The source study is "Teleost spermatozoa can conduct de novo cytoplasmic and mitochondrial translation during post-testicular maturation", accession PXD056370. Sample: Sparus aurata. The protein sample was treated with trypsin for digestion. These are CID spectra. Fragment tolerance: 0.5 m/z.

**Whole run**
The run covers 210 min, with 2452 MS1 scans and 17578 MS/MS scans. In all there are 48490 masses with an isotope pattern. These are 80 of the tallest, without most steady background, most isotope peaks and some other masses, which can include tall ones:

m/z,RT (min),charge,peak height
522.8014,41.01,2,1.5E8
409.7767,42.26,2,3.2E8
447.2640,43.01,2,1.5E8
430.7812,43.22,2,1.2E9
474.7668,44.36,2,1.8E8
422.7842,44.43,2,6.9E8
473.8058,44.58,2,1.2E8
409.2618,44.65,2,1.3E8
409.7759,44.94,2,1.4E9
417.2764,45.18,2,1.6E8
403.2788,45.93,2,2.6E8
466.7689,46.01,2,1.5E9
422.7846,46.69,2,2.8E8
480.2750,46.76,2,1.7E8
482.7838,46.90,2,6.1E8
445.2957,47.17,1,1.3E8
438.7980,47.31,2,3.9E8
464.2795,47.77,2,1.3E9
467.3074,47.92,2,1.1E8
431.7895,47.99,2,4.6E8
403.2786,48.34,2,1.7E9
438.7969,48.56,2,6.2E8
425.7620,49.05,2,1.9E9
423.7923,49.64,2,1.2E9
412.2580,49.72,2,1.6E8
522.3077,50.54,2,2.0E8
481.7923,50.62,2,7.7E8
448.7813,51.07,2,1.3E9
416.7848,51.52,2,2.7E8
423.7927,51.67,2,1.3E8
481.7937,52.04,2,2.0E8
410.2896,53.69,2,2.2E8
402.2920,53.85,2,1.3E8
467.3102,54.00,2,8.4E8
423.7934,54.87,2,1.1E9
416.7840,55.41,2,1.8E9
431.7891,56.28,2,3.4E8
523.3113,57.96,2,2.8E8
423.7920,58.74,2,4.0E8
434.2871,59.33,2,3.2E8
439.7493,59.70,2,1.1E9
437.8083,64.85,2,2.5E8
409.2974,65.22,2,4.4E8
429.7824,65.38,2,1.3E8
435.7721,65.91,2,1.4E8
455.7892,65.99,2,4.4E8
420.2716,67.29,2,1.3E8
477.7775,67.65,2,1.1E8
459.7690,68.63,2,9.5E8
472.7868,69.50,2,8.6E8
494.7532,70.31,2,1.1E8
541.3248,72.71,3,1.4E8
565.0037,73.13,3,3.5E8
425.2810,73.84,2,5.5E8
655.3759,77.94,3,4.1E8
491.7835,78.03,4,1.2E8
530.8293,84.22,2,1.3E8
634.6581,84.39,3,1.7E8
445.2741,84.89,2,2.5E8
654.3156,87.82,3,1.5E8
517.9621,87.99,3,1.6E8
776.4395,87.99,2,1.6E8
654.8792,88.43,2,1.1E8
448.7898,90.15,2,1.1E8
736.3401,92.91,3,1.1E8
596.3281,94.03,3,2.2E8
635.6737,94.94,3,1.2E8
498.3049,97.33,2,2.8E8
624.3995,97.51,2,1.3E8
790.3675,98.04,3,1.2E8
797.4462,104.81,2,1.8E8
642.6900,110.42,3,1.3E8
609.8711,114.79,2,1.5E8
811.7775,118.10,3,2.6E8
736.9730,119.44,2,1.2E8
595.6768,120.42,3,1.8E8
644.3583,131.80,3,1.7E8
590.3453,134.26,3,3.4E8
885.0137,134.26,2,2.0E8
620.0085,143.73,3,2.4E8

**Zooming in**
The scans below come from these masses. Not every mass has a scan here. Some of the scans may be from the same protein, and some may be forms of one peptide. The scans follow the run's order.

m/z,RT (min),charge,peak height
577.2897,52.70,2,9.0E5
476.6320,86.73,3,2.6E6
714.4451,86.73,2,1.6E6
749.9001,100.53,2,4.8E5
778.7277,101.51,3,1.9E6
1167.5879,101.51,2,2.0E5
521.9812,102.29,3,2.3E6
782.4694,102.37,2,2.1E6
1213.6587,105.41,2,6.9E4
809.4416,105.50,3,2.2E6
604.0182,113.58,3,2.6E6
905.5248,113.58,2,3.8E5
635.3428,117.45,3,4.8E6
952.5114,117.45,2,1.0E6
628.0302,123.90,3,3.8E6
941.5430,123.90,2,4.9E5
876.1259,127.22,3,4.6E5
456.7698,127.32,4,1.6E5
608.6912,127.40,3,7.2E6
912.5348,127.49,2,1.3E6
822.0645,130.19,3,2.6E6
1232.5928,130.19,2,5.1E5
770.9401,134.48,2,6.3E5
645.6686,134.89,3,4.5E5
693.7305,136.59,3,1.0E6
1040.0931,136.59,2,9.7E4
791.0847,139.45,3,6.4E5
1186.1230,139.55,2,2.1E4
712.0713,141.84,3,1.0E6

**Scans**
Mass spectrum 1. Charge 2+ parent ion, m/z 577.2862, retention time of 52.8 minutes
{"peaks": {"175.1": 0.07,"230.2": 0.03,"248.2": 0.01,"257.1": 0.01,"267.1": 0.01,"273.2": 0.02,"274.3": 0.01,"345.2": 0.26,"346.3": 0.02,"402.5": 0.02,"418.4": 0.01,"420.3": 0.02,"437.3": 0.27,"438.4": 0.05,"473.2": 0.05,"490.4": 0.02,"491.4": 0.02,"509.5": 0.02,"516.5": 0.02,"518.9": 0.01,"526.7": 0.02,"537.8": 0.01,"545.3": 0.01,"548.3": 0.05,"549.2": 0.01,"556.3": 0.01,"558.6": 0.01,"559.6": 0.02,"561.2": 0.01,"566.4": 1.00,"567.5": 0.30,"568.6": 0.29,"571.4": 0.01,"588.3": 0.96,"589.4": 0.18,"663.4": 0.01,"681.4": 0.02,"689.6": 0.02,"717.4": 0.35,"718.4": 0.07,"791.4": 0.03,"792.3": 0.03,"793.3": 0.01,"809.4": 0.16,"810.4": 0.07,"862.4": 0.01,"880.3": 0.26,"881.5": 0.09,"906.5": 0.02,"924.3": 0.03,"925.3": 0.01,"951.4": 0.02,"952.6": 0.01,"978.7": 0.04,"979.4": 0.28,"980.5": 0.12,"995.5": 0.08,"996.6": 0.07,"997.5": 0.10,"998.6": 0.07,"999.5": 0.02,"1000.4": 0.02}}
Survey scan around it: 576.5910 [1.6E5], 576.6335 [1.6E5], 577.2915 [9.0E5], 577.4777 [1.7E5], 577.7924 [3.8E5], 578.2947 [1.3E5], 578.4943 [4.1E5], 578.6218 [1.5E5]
Sequences that fit:
#1 [TMT6plex]-DQDEYVR (prob. 90%)
From: Sperm-associated antigen 6 (SPAG6, A0A671WBP1)
Annotation: 566.4 [y(4)] | 588.3 [b(3)] | 717.4 [b(4)] | 567.5 [y(4) isotope] | 979.4 [b(6)] | 437.3 [y(3)] | 880.3 [b(5)] | 345.2 [b(1)] | 589.4 [b(3) isotope] | 809.4 [y(6)] | 980.5 [b(6) isotope] | 881.5 [b(5) isotope] | 718.4 [b(4) isotope] | 810.4 [y(6) isotope] | 175.1 [y(1)] | 548.3 [y(4)-H2O] | 473.2 [b(2)] | 438.4 [y(3) isotope] | 791.4 [y(6)-H2O] | 420.3 [y(3)-NH3] | 951.4 [a(6)]

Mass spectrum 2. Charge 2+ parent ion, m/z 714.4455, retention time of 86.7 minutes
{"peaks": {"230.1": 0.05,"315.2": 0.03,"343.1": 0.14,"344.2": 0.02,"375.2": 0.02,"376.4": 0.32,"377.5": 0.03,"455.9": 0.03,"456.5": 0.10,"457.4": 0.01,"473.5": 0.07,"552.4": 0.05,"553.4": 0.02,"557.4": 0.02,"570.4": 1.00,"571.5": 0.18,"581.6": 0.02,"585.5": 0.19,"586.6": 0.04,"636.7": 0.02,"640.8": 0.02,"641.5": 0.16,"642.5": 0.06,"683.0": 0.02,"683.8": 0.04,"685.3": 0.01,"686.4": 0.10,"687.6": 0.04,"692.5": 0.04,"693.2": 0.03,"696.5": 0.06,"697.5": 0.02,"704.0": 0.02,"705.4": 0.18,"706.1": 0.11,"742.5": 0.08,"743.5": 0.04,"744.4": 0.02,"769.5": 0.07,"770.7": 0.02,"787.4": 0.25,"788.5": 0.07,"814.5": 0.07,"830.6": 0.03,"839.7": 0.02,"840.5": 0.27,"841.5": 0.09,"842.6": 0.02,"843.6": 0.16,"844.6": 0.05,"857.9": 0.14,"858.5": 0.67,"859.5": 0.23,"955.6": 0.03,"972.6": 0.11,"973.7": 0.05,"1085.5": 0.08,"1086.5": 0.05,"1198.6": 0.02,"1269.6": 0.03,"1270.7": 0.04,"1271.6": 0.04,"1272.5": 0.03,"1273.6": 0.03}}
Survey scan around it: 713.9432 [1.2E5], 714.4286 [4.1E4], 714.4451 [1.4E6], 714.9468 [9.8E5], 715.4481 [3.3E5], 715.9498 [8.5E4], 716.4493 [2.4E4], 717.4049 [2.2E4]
Sequences that fit:
#1 [TMT6plex]-LIETTAPPK[TMT6plex] (prob. 99%)
From: Speriolin-like protein (LOC115567659, A0A671UZT0)
Annotation: 570.4 [y(3)] | 858.5 [b(6)] | 376.4 [y(1)] | 840.5 [b(6)-H2O] | 787.4 [b(5)] | 859.5 [b(6) isotope] | 585.5 [b(3)] | 705.4 [parent-H2O^2] | 571.5 [y(3) isotope] | 843.6 [y(6)] | 641.5 [y(4)] | 343.1 [b(1)] | 972.6 [y(7)] | 456.5 [b(2)] | 686.4 [b(4)] | 841.5 [b(6)-H2O isotope] | 1085.5 [y(8)] | 742.5 [y(5)] | 473.5 [y(2)] | 788.5 [b(5) isotope] | 769.5 [b(5)-H2O] | 642.5 [y(4) isotope] | 844.6 [y(6) isotope] | 973.7 [y(7) isotope] | 1086.5 [y(8) isotope] | 552.4 [y(3)-H2O] | 743.5 [y(5) isotope] | 586.6 [b(3) isotope] | 687.6 [b(4) isotope] | 377.5 [y(1) isotope] | 315.2 [a(1)] | 830.6 [a(6)] | 955.6 [b(7)] | 770.7 [b(5)-H2O isotope] | 557.4 [a(3)] | 457.4 [b(2) isotope]

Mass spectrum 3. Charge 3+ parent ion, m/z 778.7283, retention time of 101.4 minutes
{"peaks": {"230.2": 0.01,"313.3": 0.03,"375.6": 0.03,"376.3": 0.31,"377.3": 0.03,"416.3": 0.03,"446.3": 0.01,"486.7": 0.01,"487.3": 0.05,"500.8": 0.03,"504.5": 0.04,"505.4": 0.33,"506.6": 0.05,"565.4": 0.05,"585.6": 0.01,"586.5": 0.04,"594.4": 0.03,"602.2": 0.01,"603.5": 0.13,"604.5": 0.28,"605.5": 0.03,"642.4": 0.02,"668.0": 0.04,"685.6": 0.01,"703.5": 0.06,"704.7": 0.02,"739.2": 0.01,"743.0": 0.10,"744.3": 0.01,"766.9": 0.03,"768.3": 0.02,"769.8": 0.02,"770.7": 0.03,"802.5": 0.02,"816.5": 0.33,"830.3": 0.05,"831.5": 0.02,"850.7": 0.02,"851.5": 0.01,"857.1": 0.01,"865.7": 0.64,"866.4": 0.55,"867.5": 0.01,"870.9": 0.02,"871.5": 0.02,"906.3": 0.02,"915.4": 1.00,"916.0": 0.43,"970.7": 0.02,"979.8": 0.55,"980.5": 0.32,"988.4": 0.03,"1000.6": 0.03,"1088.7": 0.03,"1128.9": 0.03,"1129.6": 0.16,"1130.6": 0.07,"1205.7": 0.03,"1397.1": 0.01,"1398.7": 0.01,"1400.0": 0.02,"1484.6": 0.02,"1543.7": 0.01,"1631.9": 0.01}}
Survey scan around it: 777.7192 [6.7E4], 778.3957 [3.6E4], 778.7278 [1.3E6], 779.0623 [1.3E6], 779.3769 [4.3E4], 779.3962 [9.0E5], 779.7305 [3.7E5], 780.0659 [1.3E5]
Sequences that fit:
#1 [TMT6plex]-DAPETQEEPEEFVVEK[TMT6plex] (prob. 99%)
From: Chromobox homolog 3a (HP1 gamma homolog, Drosophila) (CBX3, A0A671Y598)
Annotation: 915.4 [b(14)^2] | 865.7 [b(13)^2] | 979.8 [y(6) or b(15)^2] | 505.4 [y(2)] | 816.5 [b(12)^2] | 376.3 [y(1)] | 604.5 [y(3)] | 1129.6 [b(8)] | 603.5 [y(8)^2] | 743.0 [b(11)^2] | 1130.6 [b(8) isotope] | 703.5 [y(4)] | 487.3 [y(2)-H2O] | 506.6 [y(2) isotope] | 565.4 [b(8)^2] | 586.5 [y(3)-H2O] | 668.0 [y(9)^2] | 605.5 [y(3) isotope] | 1205.7 [y(8)] | 377.3 [y(1) isotope] | 416.3 [b(2)] | 1000.6 [b(7)] | 594.4 [y(8)-H2O^2] | 642.4 [b(4)] | 1484.6 [b(11)] | 871.5 [b(6)]

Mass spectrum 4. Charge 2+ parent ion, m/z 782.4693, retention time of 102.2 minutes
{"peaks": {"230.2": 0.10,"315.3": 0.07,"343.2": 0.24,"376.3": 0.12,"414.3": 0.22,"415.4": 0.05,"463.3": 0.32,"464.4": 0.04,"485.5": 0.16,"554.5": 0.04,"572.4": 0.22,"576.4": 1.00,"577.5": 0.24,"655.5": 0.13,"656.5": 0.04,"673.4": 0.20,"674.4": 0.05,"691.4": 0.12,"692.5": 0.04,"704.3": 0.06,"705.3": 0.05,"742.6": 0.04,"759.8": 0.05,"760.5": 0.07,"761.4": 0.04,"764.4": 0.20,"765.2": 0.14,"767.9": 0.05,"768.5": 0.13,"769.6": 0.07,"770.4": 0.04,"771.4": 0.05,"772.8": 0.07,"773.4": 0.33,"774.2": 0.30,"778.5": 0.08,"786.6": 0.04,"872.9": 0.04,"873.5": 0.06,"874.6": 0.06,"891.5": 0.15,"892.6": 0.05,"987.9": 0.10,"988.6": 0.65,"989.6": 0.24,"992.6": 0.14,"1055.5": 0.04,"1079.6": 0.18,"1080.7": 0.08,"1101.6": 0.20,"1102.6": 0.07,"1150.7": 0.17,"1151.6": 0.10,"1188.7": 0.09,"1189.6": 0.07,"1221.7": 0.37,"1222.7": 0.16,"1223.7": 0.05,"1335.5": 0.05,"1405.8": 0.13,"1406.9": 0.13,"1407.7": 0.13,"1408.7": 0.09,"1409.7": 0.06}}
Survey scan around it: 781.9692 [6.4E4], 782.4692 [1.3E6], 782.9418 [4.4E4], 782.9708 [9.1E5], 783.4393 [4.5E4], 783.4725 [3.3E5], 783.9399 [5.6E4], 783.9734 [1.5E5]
Sequences that fit:
#1 [TMT6plex]-IAASTLSDISK[TMT6plex] (prob. 99%)
From: Sperm-associated antigen 6 (SPAG6, A0A671WBP1)
Annotation: 576.4 [y(3)] | 988.6 [b(8)] | 1221.7 [y(10)] | 773.4 [parent-H2O^2] | 463.3 [y(2)] | 577.5 [y(3) isotope] | 343.2 [b(1)] | 989.6 [b(8) isotope] | 414.3 [b(2)] | 572.4 [b(4)] | 673.4 [b(5)] | 1101.6 [b(9)] | 1079.6 [y(8)] | 1150.7 [y(9)] | 485.5 [b(3)] | 1222.7 [y(10) isotope] | 891.5 [y(6)] | 992.6 [y(7)] | 768.5 [b(6)-H2O] | 376.3 [y(1)] | 691.4 [y(4)] | 1151.6 [y(9) isotope] | 1188.7 [b(10)] | 1080.7 [y(8) isotope] | 778.5 [y(5)] | 1102.6 [b(9) isotope] | 315.3 [a(1)] | 1189.6 [b(10) isotope] | 769.6 [b(6)-H2O isotope] | 760.5 [y(5)-H2O] | 415.4 [b(2) isotope] | 892.6 [y(6) isotope] | 786.6 [b(6)] | 692.5 [y(4) isotope] | 464.4 [y(2) isotope]

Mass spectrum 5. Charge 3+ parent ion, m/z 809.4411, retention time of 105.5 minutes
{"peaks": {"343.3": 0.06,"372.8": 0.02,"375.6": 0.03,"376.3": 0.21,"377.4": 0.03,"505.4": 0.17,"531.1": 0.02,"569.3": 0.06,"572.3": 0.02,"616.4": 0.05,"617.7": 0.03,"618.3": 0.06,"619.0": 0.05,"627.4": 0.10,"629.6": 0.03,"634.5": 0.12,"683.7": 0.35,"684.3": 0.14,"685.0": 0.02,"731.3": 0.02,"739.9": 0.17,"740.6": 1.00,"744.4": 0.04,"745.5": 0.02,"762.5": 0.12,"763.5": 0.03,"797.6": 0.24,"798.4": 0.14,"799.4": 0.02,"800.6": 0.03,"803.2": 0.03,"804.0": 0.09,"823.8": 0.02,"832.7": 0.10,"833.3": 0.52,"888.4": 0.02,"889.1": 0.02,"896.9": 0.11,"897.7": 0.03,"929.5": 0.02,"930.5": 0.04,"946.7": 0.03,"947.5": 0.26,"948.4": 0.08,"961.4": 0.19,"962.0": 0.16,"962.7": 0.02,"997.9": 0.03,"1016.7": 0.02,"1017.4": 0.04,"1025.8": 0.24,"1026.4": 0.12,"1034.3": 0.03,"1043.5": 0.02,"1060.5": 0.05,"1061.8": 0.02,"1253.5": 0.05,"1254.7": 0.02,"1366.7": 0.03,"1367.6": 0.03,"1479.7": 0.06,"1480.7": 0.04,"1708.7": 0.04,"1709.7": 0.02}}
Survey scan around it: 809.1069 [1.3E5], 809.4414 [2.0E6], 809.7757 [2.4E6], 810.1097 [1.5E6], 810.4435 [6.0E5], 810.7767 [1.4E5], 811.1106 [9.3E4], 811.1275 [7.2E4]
Sequences that fit:
#1 [TMT6plex]-IPEPADTQTALINAQEEK[TMT6plex] (prob. 99%)
From: ATP synthase subunit d, mitochondrial (ATP5PD, A0A671Z023)
Annotation: 740.6 [b(12)^2] | 833.3 [b(14)^2 or y(5)] | 683.7 [b(11)^2] | 947.5 [y(6)] | 1025.8 [b(17)^2] | 797.6 [b(13)^2] | 376.3 [y(1)] | 961.4 [b(16)^2] | 505.4 [y(2)] | 634.5 [y(3)] | 762.5 [y(4)] | 896.9 [b(15)^2] | 627.4 [b(10)^2] | 948.4 [y(6) isotope] | 343.3 [b(1)] | 569.3 [b(3)] | 616.4 [y(3)-H2O] | 1060.5 [y(7)] | 930.5 [y(6)-NH3] | 744.4 [y(4)-H2O] | 1366.7 [b(11)] | 763.5 [y(4) isotope] | 377.4 [y(1) isotope] | 1367.6 [b(11) isotope]

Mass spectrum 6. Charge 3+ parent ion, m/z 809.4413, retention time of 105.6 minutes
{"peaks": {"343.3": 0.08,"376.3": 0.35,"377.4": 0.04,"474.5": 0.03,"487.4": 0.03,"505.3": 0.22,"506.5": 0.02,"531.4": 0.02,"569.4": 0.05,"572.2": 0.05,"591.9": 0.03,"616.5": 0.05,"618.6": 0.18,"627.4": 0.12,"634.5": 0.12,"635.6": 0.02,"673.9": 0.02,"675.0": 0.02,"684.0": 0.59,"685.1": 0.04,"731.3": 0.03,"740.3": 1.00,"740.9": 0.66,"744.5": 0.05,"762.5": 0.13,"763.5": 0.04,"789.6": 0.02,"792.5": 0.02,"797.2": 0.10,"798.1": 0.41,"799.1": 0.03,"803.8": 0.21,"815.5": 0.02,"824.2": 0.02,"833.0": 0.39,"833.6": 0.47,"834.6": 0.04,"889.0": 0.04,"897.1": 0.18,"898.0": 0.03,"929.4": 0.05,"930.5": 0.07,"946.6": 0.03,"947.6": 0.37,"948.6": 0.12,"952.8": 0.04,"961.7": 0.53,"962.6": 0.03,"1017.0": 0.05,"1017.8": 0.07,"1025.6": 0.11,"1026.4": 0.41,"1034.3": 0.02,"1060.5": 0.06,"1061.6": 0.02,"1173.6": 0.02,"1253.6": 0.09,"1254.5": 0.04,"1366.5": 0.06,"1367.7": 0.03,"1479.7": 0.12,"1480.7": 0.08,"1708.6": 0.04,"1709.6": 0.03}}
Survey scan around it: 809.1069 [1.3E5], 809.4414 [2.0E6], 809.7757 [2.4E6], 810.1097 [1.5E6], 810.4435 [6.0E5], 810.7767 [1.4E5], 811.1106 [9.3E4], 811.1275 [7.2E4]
Same precursor as scan 5 and at about the same time. Recurring here: scan 5's b(15)^2, b(16)^2, y(1), y(2), y(3), y(4), y(6) and y(7).
Sequences that fit:
#1 [TMT6plex]-IPEPADTQTALINAQEEK[TMT6plex] (prob. 99%)
From: ATP synthase subunit d, mitochondrial (ATP5PD, A0A671Z023)
Annotation: 740.3 [b(12)^2] | 684.0 [b(11)^2] | 961.7 [b(16)^2] | 833.6 [y(5)] | 1026.4 [b(17)^2] | 833.0 [b(14)^2] | 947.6 [y(6)] | 376.3 [y(1)] | 505.3 [y(2)] | 803.8 [parent-H2O^3] | 618.6 [b(10)-H2O^2] | 897.1 [b(15)^2] | 762.5 [y(4)] | 627.4 [b(10)^2] | 948.6 [y(6) isotope] | 1479.7 [b(12)] | 634.5 [y(3)] | 797.2 [b(13)^2] | 1253.6 [b(10)] | 343.3 [b(1)] | 1480.7 [b(12) isotope] | 930.5 [y(6)-NH3] | 1060.5 [y(7)] | 744.5 [y(4)-H2O] | 616.5 [y(3)-H2O] | 569.4 [b(3)] | 763.5 [y(4) isotope] | 834.6 [y(5) isotope] | 377.4 [y(1) isotope] | 1254.5 [b(10) isotope] | 487.4 [y(2)-H2O] | 591.9 [b(9)^2] | 474.5 [y(6)^2] | 635.6 [y(3) isotope] | 1173.6 [y(8)] | 824.2 [b(14)-H2O^2] | 1061.6 [y(7) isotope] | 815.5 [y(5)-H2O]

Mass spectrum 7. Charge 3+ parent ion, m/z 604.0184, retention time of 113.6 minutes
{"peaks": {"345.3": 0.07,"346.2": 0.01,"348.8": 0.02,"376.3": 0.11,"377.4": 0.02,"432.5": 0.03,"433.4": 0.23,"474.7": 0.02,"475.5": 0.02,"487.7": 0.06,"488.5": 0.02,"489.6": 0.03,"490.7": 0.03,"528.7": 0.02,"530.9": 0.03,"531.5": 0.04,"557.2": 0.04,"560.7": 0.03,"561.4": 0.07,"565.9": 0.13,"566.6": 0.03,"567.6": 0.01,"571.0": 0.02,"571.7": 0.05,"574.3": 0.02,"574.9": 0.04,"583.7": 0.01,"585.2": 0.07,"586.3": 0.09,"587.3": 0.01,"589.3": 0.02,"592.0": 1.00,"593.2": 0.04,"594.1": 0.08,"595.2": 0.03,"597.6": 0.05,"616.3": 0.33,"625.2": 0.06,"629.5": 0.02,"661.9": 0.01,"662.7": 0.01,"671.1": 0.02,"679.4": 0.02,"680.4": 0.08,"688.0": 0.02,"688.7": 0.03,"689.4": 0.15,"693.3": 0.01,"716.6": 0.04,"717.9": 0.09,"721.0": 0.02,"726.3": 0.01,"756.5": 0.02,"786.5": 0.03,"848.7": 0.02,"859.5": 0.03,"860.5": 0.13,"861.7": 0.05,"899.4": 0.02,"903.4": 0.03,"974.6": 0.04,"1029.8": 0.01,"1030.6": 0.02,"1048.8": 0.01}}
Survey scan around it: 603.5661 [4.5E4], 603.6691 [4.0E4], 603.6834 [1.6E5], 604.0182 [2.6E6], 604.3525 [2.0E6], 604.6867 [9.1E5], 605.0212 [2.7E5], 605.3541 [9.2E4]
Sequences that fit:
#1 [TMT6plex]-TVLNVFASSTQGK[TMT6plex] (prob. 90%)
From: EF-hand domain-containing family member C2 (EFHC2, A0A671TRE6)
Annotation: 616.3 [b(10)-H2O^2] | 433.4 [y(2)] | 689.4 [b(11)^2] | 565.9 [b(9)-H2O^2] | 376.3 [y(1)] | 717.9 [b(12)^2] | 561.4 [y(3)] | 574.9 [b(9)^2] | 531.5 [b(8)^2] | 974.6 [b(7)] | 377.4 [y(1) isotope]

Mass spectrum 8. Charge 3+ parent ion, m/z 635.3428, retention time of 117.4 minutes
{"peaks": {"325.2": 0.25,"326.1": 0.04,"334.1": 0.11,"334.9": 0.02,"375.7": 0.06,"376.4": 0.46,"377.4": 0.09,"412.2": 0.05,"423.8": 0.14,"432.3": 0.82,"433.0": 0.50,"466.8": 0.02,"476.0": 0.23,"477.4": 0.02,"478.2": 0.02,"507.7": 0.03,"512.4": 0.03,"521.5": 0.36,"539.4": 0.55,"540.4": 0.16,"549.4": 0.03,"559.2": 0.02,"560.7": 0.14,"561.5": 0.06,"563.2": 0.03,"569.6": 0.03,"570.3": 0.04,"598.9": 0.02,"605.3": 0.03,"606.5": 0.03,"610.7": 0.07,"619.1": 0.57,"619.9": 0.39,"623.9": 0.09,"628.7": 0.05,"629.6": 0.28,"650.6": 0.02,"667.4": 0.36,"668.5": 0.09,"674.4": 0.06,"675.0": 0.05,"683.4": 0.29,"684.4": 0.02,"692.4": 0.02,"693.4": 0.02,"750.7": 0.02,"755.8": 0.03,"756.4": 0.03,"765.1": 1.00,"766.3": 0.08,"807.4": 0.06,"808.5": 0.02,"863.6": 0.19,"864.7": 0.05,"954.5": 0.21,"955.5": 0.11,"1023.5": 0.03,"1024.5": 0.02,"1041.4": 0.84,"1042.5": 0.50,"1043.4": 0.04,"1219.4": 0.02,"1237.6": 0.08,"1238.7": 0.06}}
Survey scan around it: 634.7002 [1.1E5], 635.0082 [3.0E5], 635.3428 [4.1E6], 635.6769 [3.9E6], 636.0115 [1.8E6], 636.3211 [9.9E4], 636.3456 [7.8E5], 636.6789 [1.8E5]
Sequences that fit:
#1 [TMT6plex]-YGIEDFSPVQYK[TMT6plex] (prob. 99%)
From: EF-hand domain-containing family member C2 (EFHC2, A0A671TRE6)
Annotation: 765.1 [b(11)^2] | 1041.4 [b(7)] | 432.3 [b(2)-H2O or y(5)^2] | 619.1 [b(9)^2] | 539.4 [y(2)] | 1042.5 [b(7) isotope] | 376.4 [y(1)] | 667.4 [y(3)] | 521.5 [b(7)^2] | 683.4 [b(10)^2] | 629.6 [parent-H2O^3] | 476.0 [y(6)^2] | 954.5 [b(6)] | 863.6 [y(5)] | 540.4 [y(2) isotope] | 560.7 [b(8)-H2O^2] | 334.1 [y(3)^2] | 955.5 [b(6) isotope] | 668.5 [y(3) isotope] | 377.4 [y(1) isotope] | 1237.6 [b(9)] | 1238.7 [b(9) isotope] | 807.4 [b(5)] | 864.7 [y(5) isotope] | 512.4 [b(7)-H2O^2] | 549.4 [y(7)^2] | 1023.5 [b(7)-H2O] | 808.5 [b(5) isotope] | 692.4 [b(4)] | 1024.5 [b(7)-H2O isotope]

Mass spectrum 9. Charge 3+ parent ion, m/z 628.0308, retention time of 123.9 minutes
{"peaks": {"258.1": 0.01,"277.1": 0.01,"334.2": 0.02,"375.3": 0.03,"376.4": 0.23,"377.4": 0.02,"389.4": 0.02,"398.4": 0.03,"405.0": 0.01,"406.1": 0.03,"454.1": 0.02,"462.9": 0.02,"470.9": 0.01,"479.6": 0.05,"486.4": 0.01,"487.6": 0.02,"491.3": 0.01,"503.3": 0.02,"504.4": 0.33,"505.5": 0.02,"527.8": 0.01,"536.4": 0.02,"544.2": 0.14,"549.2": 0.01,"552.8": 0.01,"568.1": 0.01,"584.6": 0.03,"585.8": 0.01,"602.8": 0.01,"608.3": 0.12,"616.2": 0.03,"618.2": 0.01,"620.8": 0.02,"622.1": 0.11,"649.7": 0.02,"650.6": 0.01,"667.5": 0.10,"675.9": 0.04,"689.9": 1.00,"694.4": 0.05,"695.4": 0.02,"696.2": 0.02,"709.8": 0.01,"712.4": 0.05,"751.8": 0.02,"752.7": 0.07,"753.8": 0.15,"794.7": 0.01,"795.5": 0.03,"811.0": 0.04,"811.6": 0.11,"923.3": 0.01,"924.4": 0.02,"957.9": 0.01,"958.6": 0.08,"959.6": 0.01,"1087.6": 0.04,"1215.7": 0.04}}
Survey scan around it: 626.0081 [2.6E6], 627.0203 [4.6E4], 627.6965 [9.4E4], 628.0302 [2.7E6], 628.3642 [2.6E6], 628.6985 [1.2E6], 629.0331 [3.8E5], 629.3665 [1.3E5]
Sequences that fit:
#1 [TMT6plex]-QIIQVFEQYQK[TMT6plex] (prob. 99%)
From: Sperm-associated antigen 6 (SPAG6, A0A671WBP1)
Annotation: 689.9 [b(9)^2] | 504.4 [y(2)] | 376.4 [y(1)] | 753.8 [b(10)^2 or y(10)-H2O^2] | 544.2 [b(7)^2] | 608.3 [b(8)^2] | 622.1 [parent-H2O^3] | 811.6 [b(5)] | 667.5 [y(3)] | 958.6 [b(6)] | 712.4 [b(4)] | 694.4 [b(4)-H2O] | 1215.7 [b(8)] | 1087.6 [b(7)] | 795.5 [y(4)] | 398.4 [y(4)^2] | 584.6 [b(3)] | 536.4 [y(6)^2] | 462.9 [y(5)^2] | 377.4 [y(1) isotope] | 505.5 [y(2) isotope] | 959.6 [b(6) isotope]

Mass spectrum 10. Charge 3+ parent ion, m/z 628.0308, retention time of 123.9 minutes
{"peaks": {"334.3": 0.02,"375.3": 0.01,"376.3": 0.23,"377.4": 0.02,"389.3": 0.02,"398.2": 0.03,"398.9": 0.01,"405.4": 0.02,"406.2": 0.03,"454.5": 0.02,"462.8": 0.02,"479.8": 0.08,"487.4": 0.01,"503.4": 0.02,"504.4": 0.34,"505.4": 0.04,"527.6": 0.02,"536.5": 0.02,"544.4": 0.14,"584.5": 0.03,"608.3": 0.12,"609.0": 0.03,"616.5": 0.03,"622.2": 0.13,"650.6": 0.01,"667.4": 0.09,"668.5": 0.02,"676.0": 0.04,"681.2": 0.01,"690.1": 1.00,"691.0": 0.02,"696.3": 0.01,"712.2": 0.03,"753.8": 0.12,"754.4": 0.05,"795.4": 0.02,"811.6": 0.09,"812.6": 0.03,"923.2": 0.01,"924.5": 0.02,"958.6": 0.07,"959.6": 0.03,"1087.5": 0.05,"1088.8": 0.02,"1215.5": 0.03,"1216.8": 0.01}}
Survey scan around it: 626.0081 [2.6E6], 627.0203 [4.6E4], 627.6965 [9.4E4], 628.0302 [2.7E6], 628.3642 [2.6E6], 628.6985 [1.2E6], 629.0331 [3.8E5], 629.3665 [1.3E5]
Same precursor as scan 9 and at about the same time. Recurring here: that scan's b(7)^2, b(8)^2, b(9)^2, y(1), y(2), y(3), y(4) and y(4)^2.
Sequences that fit:
#1 [TMT6plex]-QIIQVFEQYQK[TMT6plex] (prob. 99%)
From: Sperm-associated antigen 6 (SPAG6, A0A671WBP1)
Annotation: 690.1 [b(9)^2] | 504.4 [y(2)] | 376.3 [y(1)] | 544.4 [b(7)^2] | 622.2 [parent-H2O^3] | 753.8 [b(10)^2 or y(10)-H2O^2] | 608.3 [b(8)^2] | 811.6 [b(5)] | 667.4 [y(3)] | 479.8 [b(6)^2] | 958.6 [b(6)] | 1087.5 [b(7)] | 505.4 [y(2) isotope] | 398.2 [y(4)^2] | 584.5 [b(3)] | 406.2 [b(5)^2] | 959.6 [b(6) isotope] | 812.6 [b(5) isotope] | 795.4 [y(4)] | 668.5 [y(3) isotope] | 377.4 [y(1) isotope] | 924.5 [y(5)]

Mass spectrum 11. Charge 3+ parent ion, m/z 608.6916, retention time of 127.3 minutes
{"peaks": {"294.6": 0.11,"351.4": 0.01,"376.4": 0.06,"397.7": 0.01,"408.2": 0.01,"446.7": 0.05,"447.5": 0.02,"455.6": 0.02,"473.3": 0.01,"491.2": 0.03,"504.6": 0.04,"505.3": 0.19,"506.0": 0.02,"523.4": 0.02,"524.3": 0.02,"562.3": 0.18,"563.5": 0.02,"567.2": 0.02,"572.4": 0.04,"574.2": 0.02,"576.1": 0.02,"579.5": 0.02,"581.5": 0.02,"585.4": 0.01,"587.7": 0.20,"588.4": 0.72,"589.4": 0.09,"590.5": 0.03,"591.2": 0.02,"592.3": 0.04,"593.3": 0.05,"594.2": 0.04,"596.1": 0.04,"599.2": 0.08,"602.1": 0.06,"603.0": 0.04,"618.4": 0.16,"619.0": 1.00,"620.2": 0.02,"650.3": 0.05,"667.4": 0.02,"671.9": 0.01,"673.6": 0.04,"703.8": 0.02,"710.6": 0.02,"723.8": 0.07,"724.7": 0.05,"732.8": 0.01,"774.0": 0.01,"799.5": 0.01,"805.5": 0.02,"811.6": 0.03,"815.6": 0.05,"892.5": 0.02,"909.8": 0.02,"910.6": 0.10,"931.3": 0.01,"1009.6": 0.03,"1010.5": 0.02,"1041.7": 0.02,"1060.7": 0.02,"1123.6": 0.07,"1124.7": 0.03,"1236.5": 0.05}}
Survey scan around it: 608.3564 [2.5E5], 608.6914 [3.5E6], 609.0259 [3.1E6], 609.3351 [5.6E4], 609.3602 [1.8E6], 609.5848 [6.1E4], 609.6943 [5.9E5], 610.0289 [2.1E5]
Sequences that fit:
#1 [TMT6plex]-LYGFTVVNIPDK[TMT6plex] (prob. 99%)
From: Speriolin-like protein (LOC115567659, A0A671UZT0)
Annotation: 619.0 [b(9)^2] | 588.4 [y(3)] | 505.3 [b(7)^2] | 562.3 [b(8)^2] | 294.6 [y(3)^2] | 910.6 [b(6)] | 589.4 [y(3) isotope] | 1123.6 [b(8)] | 376.4 [y(1)] | 815.6 [y(5)] | 1009.6 [b(7)] | 1124.7 [b(8) isotope] | 811.6 [b(5)] | 491.2 [y(2)] | 1010.5 [b(7) isotope]

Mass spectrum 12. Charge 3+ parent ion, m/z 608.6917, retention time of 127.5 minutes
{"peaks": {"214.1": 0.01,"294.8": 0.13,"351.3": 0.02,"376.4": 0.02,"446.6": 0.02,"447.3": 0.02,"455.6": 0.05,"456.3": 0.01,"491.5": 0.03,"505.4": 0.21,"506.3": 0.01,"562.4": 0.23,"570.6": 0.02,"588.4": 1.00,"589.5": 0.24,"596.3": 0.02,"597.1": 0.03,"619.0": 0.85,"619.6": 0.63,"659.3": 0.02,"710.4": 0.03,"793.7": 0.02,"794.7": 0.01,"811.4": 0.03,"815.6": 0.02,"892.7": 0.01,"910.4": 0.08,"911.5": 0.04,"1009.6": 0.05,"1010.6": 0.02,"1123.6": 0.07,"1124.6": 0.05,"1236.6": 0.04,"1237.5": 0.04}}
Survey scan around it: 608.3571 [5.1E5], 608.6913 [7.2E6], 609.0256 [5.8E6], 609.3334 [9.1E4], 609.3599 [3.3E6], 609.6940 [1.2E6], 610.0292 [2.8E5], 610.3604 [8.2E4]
Same precursor as scan 11 and at about the same time. Shared peaks include that scan's b(6), b(7), b(7)^2, b(8), b(8)^2, b(9)^2, y(3) and y(3)^2.
Sequences that fit:
#1 [TMT6plex]-LYGFTVVNIPDK[TMT6plex] (prob. 99%)
From: Speriolin-like protein (LOC115567659, A0A671UZT0)
Annotation: 588.4 [y(3)] | 619.0 [b(9)^2] | 589.5 [y(3) isotope] | 562.4 [b(8)^2] | 505.4 [b(7)^2] | 294.8 [y(3)^2] | 910.4 [b(6)] | 1123.6 [b(8)] | 1009.6 [b(7)] | 1124.6 [b(8) isotope] | 455.6 [b(6)^2] | 911.5 [b(6) isotope] | 1236.6 [b(9)] | 811.4 [b(5)] | 710.4 [b(4)] | 1010.6 [b(7) isotope] | 351.3 [y(4)^2] | 446.6 [b(6)-H2O^2]

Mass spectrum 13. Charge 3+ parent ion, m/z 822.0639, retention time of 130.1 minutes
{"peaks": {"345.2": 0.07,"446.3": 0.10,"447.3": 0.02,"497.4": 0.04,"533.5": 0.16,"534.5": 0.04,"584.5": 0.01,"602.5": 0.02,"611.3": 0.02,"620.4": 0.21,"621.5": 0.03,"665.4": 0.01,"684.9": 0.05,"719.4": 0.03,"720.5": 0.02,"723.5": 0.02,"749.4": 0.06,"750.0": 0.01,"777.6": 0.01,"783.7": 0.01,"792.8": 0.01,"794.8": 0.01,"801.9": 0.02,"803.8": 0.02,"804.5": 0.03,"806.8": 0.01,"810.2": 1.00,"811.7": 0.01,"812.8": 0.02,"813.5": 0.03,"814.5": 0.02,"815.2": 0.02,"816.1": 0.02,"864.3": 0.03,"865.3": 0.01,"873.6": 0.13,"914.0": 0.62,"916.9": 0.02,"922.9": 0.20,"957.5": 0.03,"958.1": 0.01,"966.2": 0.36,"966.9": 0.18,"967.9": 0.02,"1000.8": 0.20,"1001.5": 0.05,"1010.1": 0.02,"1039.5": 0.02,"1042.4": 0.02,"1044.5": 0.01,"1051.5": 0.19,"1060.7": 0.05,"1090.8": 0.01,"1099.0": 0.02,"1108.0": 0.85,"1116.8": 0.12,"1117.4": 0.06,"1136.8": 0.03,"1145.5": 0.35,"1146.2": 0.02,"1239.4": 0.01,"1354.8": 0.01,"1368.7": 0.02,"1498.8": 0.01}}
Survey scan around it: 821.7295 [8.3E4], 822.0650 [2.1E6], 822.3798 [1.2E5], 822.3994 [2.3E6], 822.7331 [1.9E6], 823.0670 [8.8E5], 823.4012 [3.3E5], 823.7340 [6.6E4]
Sequences that fit:
#1 [TMT6plex]-MQSFNSDSLEEFTVSSTLGR (prob. 90%)
From: Speriolin-like protein (LOC115567659, A0A671UZT0)
Annotation: 1108.0 [b(18)-H2O^2] | 914.0 [b(14)-H2O^2] | 966.2 [b(15)^2] | 1145.5 [b(19)^2] | 620.4 [y(6)] | 922.9 [b(14)^2] | 1051.5 [b(17)-H2O^2] | 533.5 [y(5)] | 873.6 [b(13)^2] | 1116.8 [b(18)^2] | 446.3 [y(4)] | 345.2 [y(3)] | 749.4 [b(11)^2] | 684.9 [b(10)^2] | 1060.7 [b(17)^2] | 534.5 [y(5) isotope] | 957.5 [b(15)-H2O^2] | 719.4 [y(7)] | 621.5 [y(6) isotope] | 1136.8 [b(19)-H2O^2] | 602.5 [y(6)-H2O] | 1368.7 [b(10)] | 447.3 [y(4) isotope] | 720.5 [y(7) isotope] | 1039.5 [b(7)]

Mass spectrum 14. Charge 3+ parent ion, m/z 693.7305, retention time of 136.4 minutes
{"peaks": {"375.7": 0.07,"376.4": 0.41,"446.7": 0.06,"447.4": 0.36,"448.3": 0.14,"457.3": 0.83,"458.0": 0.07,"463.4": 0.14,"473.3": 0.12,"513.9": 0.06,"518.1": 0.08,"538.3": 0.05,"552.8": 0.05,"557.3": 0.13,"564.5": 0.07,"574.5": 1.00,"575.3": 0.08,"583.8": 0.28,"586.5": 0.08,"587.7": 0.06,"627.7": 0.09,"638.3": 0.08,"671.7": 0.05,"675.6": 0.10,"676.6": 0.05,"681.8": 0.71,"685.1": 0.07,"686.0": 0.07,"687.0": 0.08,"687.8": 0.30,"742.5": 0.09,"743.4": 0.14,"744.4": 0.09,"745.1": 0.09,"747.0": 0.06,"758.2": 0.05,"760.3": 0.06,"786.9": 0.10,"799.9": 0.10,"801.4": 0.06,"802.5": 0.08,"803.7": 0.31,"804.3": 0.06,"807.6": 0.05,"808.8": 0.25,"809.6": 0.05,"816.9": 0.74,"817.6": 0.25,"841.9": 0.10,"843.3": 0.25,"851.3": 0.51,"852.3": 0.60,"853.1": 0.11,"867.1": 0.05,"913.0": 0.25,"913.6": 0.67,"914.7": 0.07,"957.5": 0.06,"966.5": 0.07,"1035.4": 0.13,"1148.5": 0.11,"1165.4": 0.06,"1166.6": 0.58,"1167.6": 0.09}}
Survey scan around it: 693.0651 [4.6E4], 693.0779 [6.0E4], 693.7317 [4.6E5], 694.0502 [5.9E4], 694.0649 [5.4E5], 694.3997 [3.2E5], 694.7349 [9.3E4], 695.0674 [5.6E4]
Sequences that fit:
#1 [TMT6plex]-FEDVFVSIPQQIAK[TMT6plex] (prob. 99%)
From: NADH dehydrogenase [ubiquinone] 1 alpha subcomplex subunit 9, mitochondrial (NDUFA9, A0A0F6MWZ2)
Annotation: 816.9 [b(12)^2] | 913.6 [y(6)] | 852.3 [y(13)^2] | 376.4 [y(1)] | 447.4 [y(2)] | 687.8 [parent-H2O^3] | 583.8 [b(8)^2] | 448.3 [y(2) isotope] | 557.3 [y(8)^2] | 966.5 [b(6)] | 914.7 [y(6) isotope] | 513.9 [y(7)^2]

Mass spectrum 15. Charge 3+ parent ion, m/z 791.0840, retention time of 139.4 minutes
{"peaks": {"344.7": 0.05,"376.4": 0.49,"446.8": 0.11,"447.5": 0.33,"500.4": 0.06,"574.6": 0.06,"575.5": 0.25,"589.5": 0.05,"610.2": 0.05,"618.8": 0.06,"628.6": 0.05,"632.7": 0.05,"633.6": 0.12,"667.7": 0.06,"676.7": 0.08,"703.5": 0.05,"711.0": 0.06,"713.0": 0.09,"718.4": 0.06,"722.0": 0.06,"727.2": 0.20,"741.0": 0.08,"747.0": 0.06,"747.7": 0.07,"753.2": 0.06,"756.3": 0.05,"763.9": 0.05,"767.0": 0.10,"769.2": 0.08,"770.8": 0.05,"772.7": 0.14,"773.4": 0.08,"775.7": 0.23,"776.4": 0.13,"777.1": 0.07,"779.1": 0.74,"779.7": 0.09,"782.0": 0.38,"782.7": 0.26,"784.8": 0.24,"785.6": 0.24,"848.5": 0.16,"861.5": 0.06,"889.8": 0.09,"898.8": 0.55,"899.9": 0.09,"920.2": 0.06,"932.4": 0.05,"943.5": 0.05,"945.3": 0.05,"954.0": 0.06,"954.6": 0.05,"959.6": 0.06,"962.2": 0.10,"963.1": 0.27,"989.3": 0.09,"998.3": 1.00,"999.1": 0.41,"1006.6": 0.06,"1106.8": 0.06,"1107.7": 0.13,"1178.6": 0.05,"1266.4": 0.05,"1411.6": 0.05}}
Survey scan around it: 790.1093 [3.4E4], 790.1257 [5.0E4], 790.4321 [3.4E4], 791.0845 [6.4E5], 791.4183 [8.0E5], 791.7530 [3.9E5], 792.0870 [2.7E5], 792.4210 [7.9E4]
Sequences that fit:
#1 [TMT6plex]-LLELYMDASSSEDLQAK[TMT6plex] (prob. 99%)
From: Sperm-associated antigen 6 (SPAG6, A0A671WBP1)
Annotation: 998.3 [b(16)^2] | 898.8 [b(14)^2] | 376.4 [y(1)] | 447.5 [y(2)] | 963.1 [b(15)^2] | 575.5 [y(3)] | 1107.7 [b(7)] | 633.6 [b(9)^2] | 676.7 [b(10)^2] | 1106.8 [y(8)] | 861.5 [b(5)] | 747.0 [y(12)-H2O^2]

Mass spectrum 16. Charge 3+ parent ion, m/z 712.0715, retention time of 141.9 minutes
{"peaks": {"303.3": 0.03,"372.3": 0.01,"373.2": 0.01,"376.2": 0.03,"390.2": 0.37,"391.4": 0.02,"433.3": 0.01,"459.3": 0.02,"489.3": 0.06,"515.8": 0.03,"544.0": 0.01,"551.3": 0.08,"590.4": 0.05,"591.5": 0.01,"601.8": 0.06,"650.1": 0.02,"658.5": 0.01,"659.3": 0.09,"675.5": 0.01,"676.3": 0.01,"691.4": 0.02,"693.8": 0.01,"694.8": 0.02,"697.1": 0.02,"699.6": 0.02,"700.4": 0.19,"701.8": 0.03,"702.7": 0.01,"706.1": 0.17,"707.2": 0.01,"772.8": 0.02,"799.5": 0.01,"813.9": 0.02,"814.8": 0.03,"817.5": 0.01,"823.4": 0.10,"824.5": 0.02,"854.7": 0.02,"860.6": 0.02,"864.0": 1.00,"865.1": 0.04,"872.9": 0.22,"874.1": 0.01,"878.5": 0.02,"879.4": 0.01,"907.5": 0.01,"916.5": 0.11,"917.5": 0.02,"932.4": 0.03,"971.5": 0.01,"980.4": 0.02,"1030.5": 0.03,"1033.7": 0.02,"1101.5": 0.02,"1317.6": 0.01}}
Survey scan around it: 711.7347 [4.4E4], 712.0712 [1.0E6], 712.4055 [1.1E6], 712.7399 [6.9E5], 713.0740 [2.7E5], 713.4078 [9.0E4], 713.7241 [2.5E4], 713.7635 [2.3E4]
Sequences that fit:
#1 [TMT6plex]-LYIGLAGLATDVQTVSQR (prob. 99%)
From: Proteasome subunit beta (PSMB3, A0A671TMQ0)
Annotation: 864.0 [b(15)-H2O^2] | 390.2 [y(3)] | 872.9 [b(15)^2] | 700.4 [y(6)-H2O or b(12)-H2O^2] | 706.1 [parent-H2O^3] | 916.5 [b(16)^2] | 823.4 [b(14)^2] | 659.3 [b(11)^2] | 551.3 [b(9)^2] | 601.8 [b(10)^2] | 489.3 [y(4)] | 590.4 [y(5)] | 1030.5 [b(8)] | 303.3 [y(2)] | 932.4 [y(8)] | 1033.7 [y(9)] | 391.4 [y(3) isotope]

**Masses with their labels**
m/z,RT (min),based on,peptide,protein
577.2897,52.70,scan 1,[TMT6plex]-DQDEYVR,SPAG6
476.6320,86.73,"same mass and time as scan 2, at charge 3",[TMT6plex]-LIETTAPPK[TMT6plex],Speriolin-like protein (A0A671UZT0)
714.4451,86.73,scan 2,[TMT6plex]-LIETTAPPK[TMT6plex],Speriolin-like protein (A0A671UZT0)
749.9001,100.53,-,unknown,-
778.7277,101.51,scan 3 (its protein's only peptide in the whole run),[TMT6plex]-DAPETQEEPEEFVVEK[TMT6plex],CBX3 (rests on one peptide)
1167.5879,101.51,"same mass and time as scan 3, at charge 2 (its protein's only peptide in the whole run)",[TMT6plex]-DAPETQEEPEEFVVEK[TMT6plex],CBX3 (rests on one peptide)
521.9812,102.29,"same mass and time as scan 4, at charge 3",[TMT6plex]-IAASTLSDISK[TMT6plex],SPAG6
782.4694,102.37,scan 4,[TMT6plex]-IAASTLSDISK[TMT6plex],SPAG6
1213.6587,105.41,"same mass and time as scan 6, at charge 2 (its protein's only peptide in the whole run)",[TMT6plex]-IPEPADTQTALINAQEEK[TMT6plex],ATP5PD (rests on one peptide)
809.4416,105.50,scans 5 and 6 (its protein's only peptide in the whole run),[TMT6plex]-IPEPADTQTALINAQEEK[TMT6plex],ATP5PD (rests on one peptide)
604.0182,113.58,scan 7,[TMT6plex]-TVLNVFASSTQGK[TMT6plex],EFHC2
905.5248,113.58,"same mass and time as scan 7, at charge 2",[TMT6plex]-TVLNVFASSTQGK[TMT6plex],EFHC2
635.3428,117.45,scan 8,[TMT6plex]-YGIEDFSPVQYK[TMT6plex],EFHC2
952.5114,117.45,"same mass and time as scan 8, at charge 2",[TMT6plex]-YGIEDFSPVQYK[TMT6plex],EFHC2
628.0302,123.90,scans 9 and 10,[TMT6plex]-QIIQVFEQYQK[TMT6plex],SPAG6
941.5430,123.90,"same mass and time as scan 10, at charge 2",[TMT6plex]-QIIQVFEQYQK[TMT6plex],SPAG6
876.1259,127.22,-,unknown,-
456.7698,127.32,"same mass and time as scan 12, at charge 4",[TMT6plex]-LYGFTVVNIPDK[TMT6plex],Speriolin-like protein (A0A671UZT0)
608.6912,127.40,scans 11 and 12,[TMT6plex]-LYGFTVVNIPDK[TMT6plex],Speriolin-like protein (A0A671UZT0)
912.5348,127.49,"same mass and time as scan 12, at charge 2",[TMT6plex]-LYGFTVVNIPDK[TMT6plex],Speriolin-like protein (A0A671UZT0)
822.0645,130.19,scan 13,[TMT6plex]-MQSFNSDSLEEFTVSSTLGR,Speriolin-like protein (A0A671UZT0)
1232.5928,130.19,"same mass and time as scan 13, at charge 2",[TMT6plex]-MQSFNSDSLEEFTVSSTLGR,Speriolin-like protein (A0A671UZT0)
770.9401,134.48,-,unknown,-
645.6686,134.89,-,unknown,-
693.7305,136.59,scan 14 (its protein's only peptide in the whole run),[TMT6plex]-FEDVFVSIPQQIAK[TMT6plex],NDUFA9 (rests on one peptide)
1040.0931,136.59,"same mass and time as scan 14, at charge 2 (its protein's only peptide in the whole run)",[TMT6plex]-FEDVFVSIPQQIAK[TMT6plex],NDUFA9 (rests on one peptide)
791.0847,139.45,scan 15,[TMT6plex]-LLELYMDASSSEDLQAK[TMT6plex],SPAG6
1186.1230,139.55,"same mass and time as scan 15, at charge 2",[TMT6plex]-LLELYMDASSSEDLQAK[TMT6plex],SPAG6
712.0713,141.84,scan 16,[TMT6plex]-LYIGLAGLATDVQTVSQR,PSMB3

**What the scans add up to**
- Scans 1, 4, 9, 10 and 15: 4 peptides of Sperm-associated antigen 6 (SPAG6, A0A671WBP1). These scans cover residues 5-15, 186-196, 262-268 and 383-399 of its 507 residues.
- Scans 2, 11, 12 and 13: 3 peptides of Speriolin-like protein (LOC115567659, A0A671UZT0). These scans cover residues 41-60, 149-160 and 239-247 of its 273 residues.
- Scans 7 and 8: 2 peptides of EF-hand domain-containing family member C2 (EFHC2, A0A671TRE6). These scans cover residues 301-313 and 365-376 of its 752 residues.